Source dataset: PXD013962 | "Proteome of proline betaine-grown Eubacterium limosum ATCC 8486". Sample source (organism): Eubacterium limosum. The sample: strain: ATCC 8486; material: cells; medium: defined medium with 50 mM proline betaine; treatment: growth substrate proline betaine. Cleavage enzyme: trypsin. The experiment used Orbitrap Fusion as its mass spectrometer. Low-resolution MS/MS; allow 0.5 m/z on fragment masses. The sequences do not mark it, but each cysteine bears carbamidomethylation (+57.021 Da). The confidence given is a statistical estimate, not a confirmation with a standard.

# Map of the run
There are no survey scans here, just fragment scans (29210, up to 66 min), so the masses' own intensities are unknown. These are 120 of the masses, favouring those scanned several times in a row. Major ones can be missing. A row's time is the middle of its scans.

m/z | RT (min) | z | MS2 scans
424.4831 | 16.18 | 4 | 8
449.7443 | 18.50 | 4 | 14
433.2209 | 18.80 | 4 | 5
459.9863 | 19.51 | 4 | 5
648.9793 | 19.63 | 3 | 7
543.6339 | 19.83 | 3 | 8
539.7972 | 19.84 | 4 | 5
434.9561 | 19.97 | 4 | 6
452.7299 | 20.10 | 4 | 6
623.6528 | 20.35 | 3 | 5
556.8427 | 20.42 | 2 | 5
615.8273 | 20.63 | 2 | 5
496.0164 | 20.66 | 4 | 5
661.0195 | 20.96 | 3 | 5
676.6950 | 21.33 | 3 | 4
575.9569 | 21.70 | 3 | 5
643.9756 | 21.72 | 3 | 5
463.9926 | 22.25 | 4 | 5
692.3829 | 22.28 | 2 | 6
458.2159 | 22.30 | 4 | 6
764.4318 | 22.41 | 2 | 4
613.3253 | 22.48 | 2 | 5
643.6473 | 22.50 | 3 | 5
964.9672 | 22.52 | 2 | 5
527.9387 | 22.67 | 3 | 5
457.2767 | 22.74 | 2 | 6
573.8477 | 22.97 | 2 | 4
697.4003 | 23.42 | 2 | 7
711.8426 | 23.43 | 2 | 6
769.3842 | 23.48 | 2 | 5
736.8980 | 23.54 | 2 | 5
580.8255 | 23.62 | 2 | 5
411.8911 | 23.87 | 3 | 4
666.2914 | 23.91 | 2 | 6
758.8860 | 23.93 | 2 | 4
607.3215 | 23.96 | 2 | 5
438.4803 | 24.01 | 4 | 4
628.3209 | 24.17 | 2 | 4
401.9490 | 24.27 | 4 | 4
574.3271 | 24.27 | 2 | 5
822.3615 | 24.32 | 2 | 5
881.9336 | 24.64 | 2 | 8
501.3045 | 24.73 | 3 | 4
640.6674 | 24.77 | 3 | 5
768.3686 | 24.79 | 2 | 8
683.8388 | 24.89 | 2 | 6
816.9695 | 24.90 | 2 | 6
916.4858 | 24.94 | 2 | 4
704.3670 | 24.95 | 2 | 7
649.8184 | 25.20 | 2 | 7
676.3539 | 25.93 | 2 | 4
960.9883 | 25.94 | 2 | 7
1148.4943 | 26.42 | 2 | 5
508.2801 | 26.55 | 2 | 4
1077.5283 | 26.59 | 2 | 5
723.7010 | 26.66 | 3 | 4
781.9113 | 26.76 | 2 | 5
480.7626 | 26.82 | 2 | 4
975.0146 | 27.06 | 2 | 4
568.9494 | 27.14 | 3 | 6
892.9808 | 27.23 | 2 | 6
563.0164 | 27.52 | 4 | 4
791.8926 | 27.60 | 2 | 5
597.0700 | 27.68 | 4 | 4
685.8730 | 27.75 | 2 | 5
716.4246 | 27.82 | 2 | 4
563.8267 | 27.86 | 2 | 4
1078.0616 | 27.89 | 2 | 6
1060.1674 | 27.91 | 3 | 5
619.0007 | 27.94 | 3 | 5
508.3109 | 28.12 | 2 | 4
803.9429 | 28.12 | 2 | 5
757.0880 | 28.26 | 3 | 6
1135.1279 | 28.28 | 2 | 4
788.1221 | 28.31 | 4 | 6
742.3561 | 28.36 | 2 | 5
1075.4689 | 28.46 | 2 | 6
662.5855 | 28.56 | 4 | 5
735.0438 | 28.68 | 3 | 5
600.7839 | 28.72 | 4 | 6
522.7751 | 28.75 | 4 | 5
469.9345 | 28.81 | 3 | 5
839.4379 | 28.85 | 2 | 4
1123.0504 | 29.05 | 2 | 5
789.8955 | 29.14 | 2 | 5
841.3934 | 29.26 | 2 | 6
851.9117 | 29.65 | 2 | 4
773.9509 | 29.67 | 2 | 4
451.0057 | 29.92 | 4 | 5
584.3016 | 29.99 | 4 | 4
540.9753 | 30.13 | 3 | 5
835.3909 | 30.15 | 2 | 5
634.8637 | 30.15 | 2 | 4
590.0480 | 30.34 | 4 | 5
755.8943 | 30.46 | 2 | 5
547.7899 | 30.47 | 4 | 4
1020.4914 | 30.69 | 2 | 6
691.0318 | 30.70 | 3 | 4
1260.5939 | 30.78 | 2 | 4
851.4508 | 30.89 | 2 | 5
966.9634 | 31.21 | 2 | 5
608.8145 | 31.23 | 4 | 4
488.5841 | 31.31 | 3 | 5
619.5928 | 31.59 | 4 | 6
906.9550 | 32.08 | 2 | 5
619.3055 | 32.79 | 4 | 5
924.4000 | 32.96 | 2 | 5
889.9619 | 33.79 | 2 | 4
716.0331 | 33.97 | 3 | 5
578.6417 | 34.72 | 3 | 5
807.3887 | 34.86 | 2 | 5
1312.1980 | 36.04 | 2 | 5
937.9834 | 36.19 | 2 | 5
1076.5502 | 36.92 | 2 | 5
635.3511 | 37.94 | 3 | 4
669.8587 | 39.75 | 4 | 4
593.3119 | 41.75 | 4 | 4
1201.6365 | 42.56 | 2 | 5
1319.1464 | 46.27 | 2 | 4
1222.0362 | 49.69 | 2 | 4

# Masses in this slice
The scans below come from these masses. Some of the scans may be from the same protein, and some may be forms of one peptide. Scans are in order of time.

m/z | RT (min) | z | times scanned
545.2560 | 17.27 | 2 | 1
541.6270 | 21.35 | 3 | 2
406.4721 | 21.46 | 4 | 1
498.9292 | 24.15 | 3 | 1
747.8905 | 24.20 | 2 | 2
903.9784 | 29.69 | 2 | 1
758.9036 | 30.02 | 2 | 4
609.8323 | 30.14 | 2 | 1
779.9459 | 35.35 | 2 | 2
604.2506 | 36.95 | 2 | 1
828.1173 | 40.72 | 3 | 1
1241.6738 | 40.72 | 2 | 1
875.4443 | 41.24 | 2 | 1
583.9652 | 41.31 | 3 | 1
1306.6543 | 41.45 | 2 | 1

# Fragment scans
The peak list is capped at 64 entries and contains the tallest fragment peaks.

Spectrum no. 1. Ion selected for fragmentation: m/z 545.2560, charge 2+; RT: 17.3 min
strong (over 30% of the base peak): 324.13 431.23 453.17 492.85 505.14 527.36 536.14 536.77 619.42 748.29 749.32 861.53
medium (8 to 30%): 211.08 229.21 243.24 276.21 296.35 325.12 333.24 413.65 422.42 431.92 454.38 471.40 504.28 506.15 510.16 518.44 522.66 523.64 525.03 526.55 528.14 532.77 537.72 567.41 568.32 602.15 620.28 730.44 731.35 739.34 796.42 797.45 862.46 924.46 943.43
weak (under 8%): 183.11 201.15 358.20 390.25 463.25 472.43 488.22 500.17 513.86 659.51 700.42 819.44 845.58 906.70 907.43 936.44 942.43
Shortlist:
- EVLENN(+0.98)GGKE (0.98)
Interpreted peaks: 201.15 -> a2, 211.08 -> b2-H2O, 229.21 -> b2, 276.21 -> y2, 324.13 -> b3-H2O, 333.24 -> y3, 390.25 -> y4, 431.23 -> y8(2+), 453.17 -> b4-H2O, 471.40 -> b4, 488.22 -> y5-NH3, 505.14 -> y5, 506.15 -> y5 13C, 536.14 -> p-H2O(2+), 567.41 -> b5-H2O, 619.42 -> y6, 620.28 -> y6 13C, 700.42 -> b6, 730.44 -> y7-H2O, 731.35 -> y7-NH3, 739.34 -> b7-H2O, 748.29 -> y7, 749.32 -> y7 13C, 796.42 -> b8-H2O, 797.45 -> b8-H2O 13C, 861.53 -> y8, 862.46 -> y8 13C, 924.46 -> b9-H2O, 943.43 -> y9-NH3

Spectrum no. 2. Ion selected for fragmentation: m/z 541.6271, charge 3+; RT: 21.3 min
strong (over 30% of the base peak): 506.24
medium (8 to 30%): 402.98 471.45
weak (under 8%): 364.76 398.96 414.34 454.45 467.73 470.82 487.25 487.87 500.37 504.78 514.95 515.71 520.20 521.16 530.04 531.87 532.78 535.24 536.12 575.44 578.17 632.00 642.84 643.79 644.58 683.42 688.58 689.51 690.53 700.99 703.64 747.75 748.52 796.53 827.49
Shortlist:
- KDPNCLVLTQVHAK (0.90)
Interpreted peaks: 470.82 -> b8(2+), 683.42 -> y6, 690.53 -> y12(2+), 796.53 -> y7

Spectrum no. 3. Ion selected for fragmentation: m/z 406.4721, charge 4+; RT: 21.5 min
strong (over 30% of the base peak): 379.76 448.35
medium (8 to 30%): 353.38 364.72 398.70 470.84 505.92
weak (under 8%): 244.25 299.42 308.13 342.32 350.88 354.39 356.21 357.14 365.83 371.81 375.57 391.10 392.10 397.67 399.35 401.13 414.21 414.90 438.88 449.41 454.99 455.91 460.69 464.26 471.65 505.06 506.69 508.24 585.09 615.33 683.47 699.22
Shortlist:
- KDPNCLVLTQVHAK (0.99)
Interpreted peaks: 308.13 -> b5(2+), 342.32 -> y6(2+), 364.72 -> b6(2+), 398.70 -> y7(2+), 414.21 -> b7(2+), 448.35 -> y8(2+), 470.84 -> b8(2+), 505.06 -> y9(2+), 615.33 -> b5

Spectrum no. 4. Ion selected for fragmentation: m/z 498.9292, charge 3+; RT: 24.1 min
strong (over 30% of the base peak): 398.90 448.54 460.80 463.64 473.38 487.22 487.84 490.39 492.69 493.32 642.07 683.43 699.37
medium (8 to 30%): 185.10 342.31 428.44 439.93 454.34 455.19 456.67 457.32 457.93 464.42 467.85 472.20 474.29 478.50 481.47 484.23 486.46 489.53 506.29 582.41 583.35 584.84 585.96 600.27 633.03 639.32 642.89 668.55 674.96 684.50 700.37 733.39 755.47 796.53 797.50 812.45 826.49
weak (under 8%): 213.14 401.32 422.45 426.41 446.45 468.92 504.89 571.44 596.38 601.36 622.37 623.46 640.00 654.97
Against scan 3, this peptide measures about 128.09 Da lighter. The peaks in common include that scan's y6(2+), y7(2+), y8(2+) and y9(2+). Shifted by that mass: scan 3's b5 to 487.22 (b4 here).
Shortlist:
- DPNCLVLTQVHAK (0.99)
Interpreted peaks: 185.10 -> a2, 213.14 -> b2, 342.31 -> y6(2+), 398.90 -> y7(2+), 448.54 -> y8(2+), 454.34 -> y4, 457.32 -> b8(2+), 460.80 -> y12(3+), 487.22 -> b4, 493.32 -> p-H2O(3+), 504.89 -> y9(2+), 582.41 -> y5, 584.84 -> y10(2+), 600.27 -> b5, 601.36 -> b5 13C, 639.32 -> b11(2+), 642.07 -> y11(2+), 674.96 -> b12(2+), 683.43 -> y6, 684.50 -> y6 13C, 699.37 -> b6, 700.37 -> b6 13C, 796.53 -> y7, 797.50 -> y7 13C, 812.45 -> b7

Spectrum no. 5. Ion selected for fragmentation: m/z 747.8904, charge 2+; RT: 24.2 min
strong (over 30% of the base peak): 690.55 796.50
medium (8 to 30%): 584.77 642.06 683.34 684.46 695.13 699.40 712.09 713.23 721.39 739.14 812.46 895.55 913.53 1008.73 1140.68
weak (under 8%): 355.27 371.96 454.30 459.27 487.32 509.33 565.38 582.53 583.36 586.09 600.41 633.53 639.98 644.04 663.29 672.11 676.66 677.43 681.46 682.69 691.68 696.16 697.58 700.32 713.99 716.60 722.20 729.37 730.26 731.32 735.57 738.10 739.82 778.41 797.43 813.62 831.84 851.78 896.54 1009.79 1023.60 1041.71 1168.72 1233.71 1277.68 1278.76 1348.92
Same neutral mass as scan 4, at another charge and at about the same time. The peaks in common include that scan's b6, b7, y4, y5, y6, y7, y10(2+) and y11(2+).
Shortlist:
- DPNCLVLTQVHAK (0.99)
Interpreted peaks: 355.27 -> y3, 454.30 -> y4, 459.27 -> a4, 487.32 -> b4, 565.38 -> y5-NH3, 582.53 -> y5, 584.77 -> y10(2+), 600.41 -> b5, 642.06 -> y11(2+), 683.34 -> y6, 684.46 -> y6 13C, 690.55 -> y12(2+), 699.40 -> b6, 700.32 -> b6 13C, 739.14 -> p-H2O(2+), 796.50 -> y7, 797.43 -> y7 13C, 812.46 -> b7, 813.62 -> b7 13C, 895.55 -> y8 or b8-H2O, 913.53 -> b8, 1008.73 -> y9, 1009.79 -> y9 13C, 1023.60 -> b9-H2O, 1041.71 -> b9, 1140.68 -> b10, 1168.72 -> y10, 1277.68 -> b11, 1278.76 -> b11 13C

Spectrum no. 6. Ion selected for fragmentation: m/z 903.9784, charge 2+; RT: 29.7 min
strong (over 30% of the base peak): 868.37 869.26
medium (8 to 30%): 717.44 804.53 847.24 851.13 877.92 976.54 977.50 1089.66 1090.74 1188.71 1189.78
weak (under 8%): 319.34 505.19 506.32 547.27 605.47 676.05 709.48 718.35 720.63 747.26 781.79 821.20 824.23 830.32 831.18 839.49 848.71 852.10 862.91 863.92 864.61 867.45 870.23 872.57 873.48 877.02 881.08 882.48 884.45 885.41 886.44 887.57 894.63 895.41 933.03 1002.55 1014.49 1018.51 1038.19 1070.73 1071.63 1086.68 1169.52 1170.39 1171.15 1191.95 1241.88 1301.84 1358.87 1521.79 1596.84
Shortlist:
- IPYMLVIGDKEVESGR picked at isotope +1 (0.90)
Interpreted peaks: 319.34 -> y3, 505.19 -> b4, 547.27 -> y5, 717.44 -> b6, 718.35 -> b6 13C, 804.53 -> y7, 847.24 -> y15(2+), 887.57 -> b8, 894.63 -> p-H2O(2+), 976.54 -> y9, 977.50 -> y9 13C, 1002.55 -> b9, 1089.66 -> y10, 1090.74 -> y10 13C, 1188.71 -> y11, 1189.78 -> y11 13C, 1301.84 -> y12, 1358.87 -> b12

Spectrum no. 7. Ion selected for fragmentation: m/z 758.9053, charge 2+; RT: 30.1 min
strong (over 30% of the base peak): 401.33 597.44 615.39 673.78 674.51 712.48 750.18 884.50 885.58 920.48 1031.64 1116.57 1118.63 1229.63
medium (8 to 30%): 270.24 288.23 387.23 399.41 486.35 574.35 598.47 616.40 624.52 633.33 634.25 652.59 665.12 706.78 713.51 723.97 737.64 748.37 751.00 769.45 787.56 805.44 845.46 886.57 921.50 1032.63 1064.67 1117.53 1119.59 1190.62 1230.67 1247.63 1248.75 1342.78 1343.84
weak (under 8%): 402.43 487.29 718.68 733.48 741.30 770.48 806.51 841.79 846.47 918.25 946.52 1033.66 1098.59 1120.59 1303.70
Shortlist: no reliable match

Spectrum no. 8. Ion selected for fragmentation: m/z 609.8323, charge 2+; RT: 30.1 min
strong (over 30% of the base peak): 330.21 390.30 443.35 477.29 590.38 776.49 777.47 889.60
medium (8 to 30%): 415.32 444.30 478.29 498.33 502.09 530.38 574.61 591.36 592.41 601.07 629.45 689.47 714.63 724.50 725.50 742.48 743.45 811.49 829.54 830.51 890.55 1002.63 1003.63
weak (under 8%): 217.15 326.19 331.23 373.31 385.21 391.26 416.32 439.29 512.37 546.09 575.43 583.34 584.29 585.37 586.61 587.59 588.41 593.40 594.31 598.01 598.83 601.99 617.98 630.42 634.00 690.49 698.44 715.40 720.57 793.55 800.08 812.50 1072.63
Shortlist:
- TDIISVLSNEK (0.99)
Interpreted peaks: 217.15 -> b2, 330.21 -> b3, 373.31 -> y3-NH3, 390.30 -> y3, 391.26 -> y3 13C, 415.32 -> a4, 443.35 -> b4, 444.30 -> b4 13C, 477.29 -> y4, 478.29 -> y4 13C, 502.09 -> y9(2+), 512.37 -> b5-H2O, 530.38 -> b5, 590.38 -> y5, 591.36 -> y5 13C, 601.07 -> p-H2O(2+), 629.45 -> b6, 630.42 -> b6 13C, 689.47 -> y6, 690.49 -> y6 13C, 724.50 -> b7-H2O, 725.50 -> b7-H2O 13C, 742.48 -> b7, 743.45 -> b7 13C, 776.49 -> y7, 777.47 -> y7 13C, 811.49 -> b8-H2O, 812.50 -> b8-H2O 13C, 829.54 -> b8, 830.51 -> b8 13C, 889.60 -> y8, 890.55 -> y8 13C, 1002.63 -> y9, 1003.63 -> y9 13C, 1072.63 -> b10

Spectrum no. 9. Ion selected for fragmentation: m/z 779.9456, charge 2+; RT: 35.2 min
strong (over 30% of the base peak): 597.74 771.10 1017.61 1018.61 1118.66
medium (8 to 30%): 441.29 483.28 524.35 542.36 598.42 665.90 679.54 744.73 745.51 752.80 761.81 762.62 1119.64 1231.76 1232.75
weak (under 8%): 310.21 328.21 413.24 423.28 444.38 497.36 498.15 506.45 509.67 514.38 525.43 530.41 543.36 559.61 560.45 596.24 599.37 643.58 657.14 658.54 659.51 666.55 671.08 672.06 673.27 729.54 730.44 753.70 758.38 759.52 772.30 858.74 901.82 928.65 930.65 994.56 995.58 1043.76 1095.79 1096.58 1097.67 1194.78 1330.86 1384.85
Shortlist:
- EVVLTPNYIELLR (0.99)
Interpreted peaks: 310.21 -> b3-H2O, 328.21 -> b3, 413.24 -> a4, 423.28 -> b4-H2O, 441.29 -> b4, 514.38 -> a5, 524.35 -> b5-H2O, 525.43 -> b5-H2O 13C, 530.41 -> y4, 542.36 -> b5, 543.36 -> b5 13C, 643.58 -> y5, 665.90 -> y11(2+), 771.10 -> p-H2O(2+), 1017.61 -> y8, 1018.61 -> y8 13C, 1118.66 -> y9, 1119.64 -> y9 13C, 1231.76 -> y10, 1232.75 -> y10 13C, 1330.86 -> y11, 1384.85 -> b12

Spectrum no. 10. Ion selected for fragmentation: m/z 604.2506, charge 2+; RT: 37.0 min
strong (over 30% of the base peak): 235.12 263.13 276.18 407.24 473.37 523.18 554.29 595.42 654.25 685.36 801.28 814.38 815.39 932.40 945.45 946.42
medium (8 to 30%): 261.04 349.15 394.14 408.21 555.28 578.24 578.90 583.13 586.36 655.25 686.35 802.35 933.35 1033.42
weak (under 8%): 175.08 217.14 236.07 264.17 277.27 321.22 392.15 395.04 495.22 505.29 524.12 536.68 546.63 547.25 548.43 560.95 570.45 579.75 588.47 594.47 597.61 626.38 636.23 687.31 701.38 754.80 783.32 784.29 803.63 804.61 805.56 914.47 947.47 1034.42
Shortlist:
- DFMEMFMTR (0.99)
Interpreted peaks: 175.08 -> y1, 235.12 -> a2, 263.13 -> b2, 276.18 -> y2, 394.14 -> b3, 395.04 -> b3 13C, 407.24 -> y3, 408.21 -> y3 13C, 473.37 -> y7(2+), 495.22 -> a4, 505.29 -> b4-H2O, 523.18 -> b4, 524.12 -> b4 13C, 554.29 -> y4, 555.28 -> y4 13C, 595.42 -> p-H2O(2+), 636.23 -> b5-H2O, 654.25 -> b5, 655.25 -> b5 13C, 685.36 -> y5, 686.35 -> y5 13C, 783.32 -> b6-H2O, 784.29 -> b6-H2O 13C, 801.28 -> b6, 802.35 -> b6 13C, 814.38 -> y6, 815.39 -> y6 13C, 914.47 -> b7-H2O, 932.40 -> b7, 933.35 -> b7 13C, 945.45 -> y7, 946.42 -> y7 13C, 1033.42 -> b8, 1034.42 -> b8 13C

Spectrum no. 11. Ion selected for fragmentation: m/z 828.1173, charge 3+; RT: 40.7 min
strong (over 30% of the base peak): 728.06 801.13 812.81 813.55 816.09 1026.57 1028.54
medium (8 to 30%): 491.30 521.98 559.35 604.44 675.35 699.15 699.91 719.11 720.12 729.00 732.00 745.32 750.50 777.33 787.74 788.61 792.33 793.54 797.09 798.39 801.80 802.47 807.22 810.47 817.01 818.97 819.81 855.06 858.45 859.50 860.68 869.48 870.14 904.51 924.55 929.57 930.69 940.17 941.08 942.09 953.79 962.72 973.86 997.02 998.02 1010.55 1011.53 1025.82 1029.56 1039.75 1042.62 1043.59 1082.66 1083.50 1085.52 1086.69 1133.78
Shortlist:
- TEDNVSVLAVGPLTNIALALQTDK (0.99)
Interpreted peaks: 491.30 -> y4, 559.35 -> b5, 604.44 -> y5, 675.35 -> y6, 728.06 -> y14(2+), 745.32 -> b7, 788.61 -> y7, 812.81 -> b16(2+) or y16(2+), 858.45 -> b8, 859.50 -> y8, 869.48 -> y17(2+), 904.51 -> b18(2+), 929.57 -> b9, 940.17 -> b19(2+), 962.72 -> y19(2+), 1010.55 -> b10-H2O, 1028.54 -> b10, 1029.56 -> b10 13C, 1085.52 -> b11, 1086.69 -> y10

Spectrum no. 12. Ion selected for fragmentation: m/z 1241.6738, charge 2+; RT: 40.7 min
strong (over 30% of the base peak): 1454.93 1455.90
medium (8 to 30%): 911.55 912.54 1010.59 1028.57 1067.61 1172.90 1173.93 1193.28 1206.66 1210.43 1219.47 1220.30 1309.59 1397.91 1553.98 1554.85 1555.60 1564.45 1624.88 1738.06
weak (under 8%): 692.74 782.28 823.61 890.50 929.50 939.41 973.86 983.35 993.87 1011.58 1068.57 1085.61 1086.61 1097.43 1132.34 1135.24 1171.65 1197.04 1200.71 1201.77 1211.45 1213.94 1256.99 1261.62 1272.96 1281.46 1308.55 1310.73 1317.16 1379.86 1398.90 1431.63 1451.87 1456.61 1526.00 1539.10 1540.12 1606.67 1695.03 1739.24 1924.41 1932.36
Same neutral mass as scan 11, at another charge and at about the same time. Recurring here: scan 11's b9, b10, b11 and y10.
Shortlist:
- TEDNVSVLAVGPLTNIALALQTDK (0.90)
Interpreted peaks: 911.55 -> b9-H2O, 929.50 -> b9, 1010.59 -> b10-H2O, 1028.57 -> b10, 1067.61 -> b11-H2O, 1085.61 -> b11, 1086.61 -> y10, 1397.91 -> y13, 1398.90 -> y13 13C, 1454.93 -> y14, 1455.90 -> y14 13C, 1553.98 -> y15, 1554.85 -> y15 13C, 1624.88 -> y16, 1695.03 -> b17, 1738.06 -> y17, 1739.24 -> y17 13C

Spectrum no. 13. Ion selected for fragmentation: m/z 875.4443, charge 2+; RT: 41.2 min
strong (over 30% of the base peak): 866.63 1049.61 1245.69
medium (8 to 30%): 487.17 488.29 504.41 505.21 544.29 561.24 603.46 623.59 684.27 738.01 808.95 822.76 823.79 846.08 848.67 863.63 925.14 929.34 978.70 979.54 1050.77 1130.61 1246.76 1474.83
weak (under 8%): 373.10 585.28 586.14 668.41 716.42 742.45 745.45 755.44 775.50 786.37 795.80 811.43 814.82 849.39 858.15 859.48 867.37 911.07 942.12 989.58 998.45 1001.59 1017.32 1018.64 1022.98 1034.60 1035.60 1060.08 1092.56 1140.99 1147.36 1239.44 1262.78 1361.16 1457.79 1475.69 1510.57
Shortlist:
- QFNDPVADFIVDITR (0.99)
Interpreted peaks: 487.17 -> b4-H2O, 504.41 -> y4, 585.28 -> b5-NH3, 603.46 -> y5, 623.59 -> y11(2+), 684.27 -> b6-NH3, 716.42 -> y6, 738.01 -> y13(2+), 755.44 -> b7-NH3, 811.43 -> y14(2+), 859.48 -> a8, 863.63 -> y7, 866.63 -> p-H2O(2+), 978.70 -> y8, 979.54 -> y8 13C, 1034.60 -> b9, 1035.60 -> b9 13C, 1049.61 -> y9, 1050.77 -> y9 13C, 1130.61 -> b10-NH3, 1245.69 -> y11, 1246.76 -> b11, 1474.83 -> y13 or b13

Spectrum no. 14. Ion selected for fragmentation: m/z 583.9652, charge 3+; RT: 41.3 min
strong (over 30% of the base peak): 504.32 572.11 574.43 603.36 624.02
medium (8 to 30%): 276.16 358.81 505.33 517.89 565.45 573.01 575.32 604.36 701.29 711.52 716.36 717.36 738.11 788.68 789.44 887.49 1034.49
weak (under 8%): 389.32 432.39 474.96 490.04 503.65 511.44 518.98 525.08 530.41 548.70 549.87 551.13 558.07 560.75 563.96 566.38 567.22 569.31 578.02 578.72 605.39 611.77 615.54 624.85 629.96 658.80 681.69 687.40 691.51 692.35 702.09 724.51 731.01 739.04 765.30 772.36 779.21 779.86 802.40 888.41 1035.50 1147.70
The same neutral mass as scan 13, in a different charge state and at about the same time. Recurring here: that scan's b9, y4, y5 and y6.
Shortlist:
- QFNDPVADFIVDITR (0.99)
Interpreted peaks: 276.16 -> y2 or b2, 358.81 -> y6(2+), 389.32 -> y3, 432.39 -> y7(2+), 490.04 -> y8(2+), 504.32 -> y4, 505.33 -> y4 13C, 517.89 -> b9(2+), 565.45 -> b10-H2O(2+), 574.43 -> b10(2+), 603.36 -> y5, 604.36 -> y5 13C, 624.02 -> b11(2+), 701.29 -> b6, 716.36 -> y6, 717.36 -> y6 13C, 738.11 -> y13(2+) or b13(2+), 772.36 -> b7, 788.68 -> b14(2+), 887.49 -> b8, 888.41 -> b8 13C, 1034.49 -> b9, 1035.50 -> b9 13C, 1147.70 -> b10

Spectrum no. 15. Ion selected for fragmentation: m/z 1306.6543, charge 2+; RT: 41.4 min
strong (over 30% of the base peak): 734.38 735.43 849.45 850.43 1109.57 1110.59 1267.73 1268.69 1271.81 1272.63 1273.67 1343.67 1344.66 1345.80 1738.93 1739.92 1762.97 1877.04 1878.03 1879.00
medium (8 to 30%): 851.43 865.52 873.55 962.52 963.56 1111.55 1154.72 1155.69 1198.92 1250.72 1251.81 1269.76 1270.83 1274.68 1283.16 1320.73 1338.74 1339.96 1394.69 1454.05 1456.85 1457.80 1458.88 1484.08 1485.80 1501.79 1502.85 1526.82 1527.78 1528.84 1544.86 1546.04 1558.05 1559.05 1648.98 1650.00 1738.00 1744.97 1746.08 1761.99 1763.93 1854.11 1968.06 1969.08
Shortlist:
- TLGCVINDPLAIAYFIDPSVCSGK picked at isotope +2 (0.90)
Interpreted peaks: 734.38 -> y7, 735.43 -> y7 13C, 849.45 -> y8, 850.43 -> y8 13C, 873.55 -> b8, 962.52 -> y9, 1109.57 -> y10, 1154.72 -> b11, 1198.92 -> y22(2+), 1250.72 -> b12-NH3, 1251.81 -> b12-NH3 13C, 1267.73 -> b12, 1272.63 -> y11, 1320.73 -> b13-H2O, 1338.74 -> b13, 1343.67 -> y12, 1456.85 -> y13, 1457.80 -> y13 13C, 1501.79 -> b14, 1527.78 -> y14, 1528.84 -> y14 13C, 1648.98 -> b15, 1738.00 -> y16, 1744.97 -> b16-NH3, 1746.08 -> b16-NH3 13C, 1761.99 -> b16, 1877.04 -> b17

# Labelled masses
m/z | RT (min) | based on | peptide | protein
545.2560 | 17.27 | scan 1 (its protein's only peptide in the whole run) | EVLENN(+0.98)GGKE | Phage holin (A0AAC9QY04) (rests on one peptide)
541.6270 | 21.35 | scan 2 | KDPNCLVLTQVHAK | Nucleoside hydrolase (A0AAC9QX41)
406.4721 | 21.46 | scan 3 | KDPNCLVLTQVHAK | Nucleoside hydrolase (A0AAC9QX41)
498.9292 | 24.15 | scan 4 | DPNCLVLTQVHAK | Nucleoside hydrolase (A0AAC9QX41)
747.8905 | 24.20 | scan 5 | DPNCLVLTQVHAK | Nucleoside hydrolase (A0AAC9QX41)
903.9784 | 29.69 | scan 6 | IPYMLVIGDKEVESGR picked at isotope +1 | thrS
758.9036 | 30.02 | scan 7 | unassigned | -
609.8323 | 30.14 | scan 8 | TDIISVLSNEK | Nucleoside hydrolase (A0AAC9QX41)
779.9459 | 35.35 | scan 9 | EVVLTPNYIELLR | Nucleoside hydrolase (A0AAC9QX41)
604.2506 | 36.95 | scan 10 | DFMEMFMTR | Nucleoside hydrolase (A0AAC9QX41)
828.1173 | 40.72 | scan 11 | TEDNVSVLAVGPLTNIALALQTDK | Nucleoside hydrolase (A0AAC9QX41)
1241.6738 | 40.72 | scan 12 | TEDNVSVLAVGPLTNIALALQTDK | Nucleoside hydrolase (A0AAC9QX41)
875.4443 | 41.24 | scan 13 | QFNDPVADFIVDITR | Nucleoside hydrolase (A0AAC9QX41)
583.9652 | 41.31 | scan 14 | QFNDPVADFIVDITR | Nucleoside hydrolase (A0AAC9QX41)
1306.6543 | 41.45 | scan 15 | TLGCVINDPLAIAYFIDPSVCSGK picked at isotope +2 | Nucleoside hydrolase (A0AAC9QX41)

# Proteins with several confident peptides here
- Scans 2, 3, 4, 5, 8, 9, 10, 11, 12, 13, 14 and 15: 8 peptides of Nucleoside hydrolase (B2M23_17740, A0AAC9QX41). These scans cover residues 115-138, 196-223, 235-258, 284-306 and 313-323 of its 327 residues.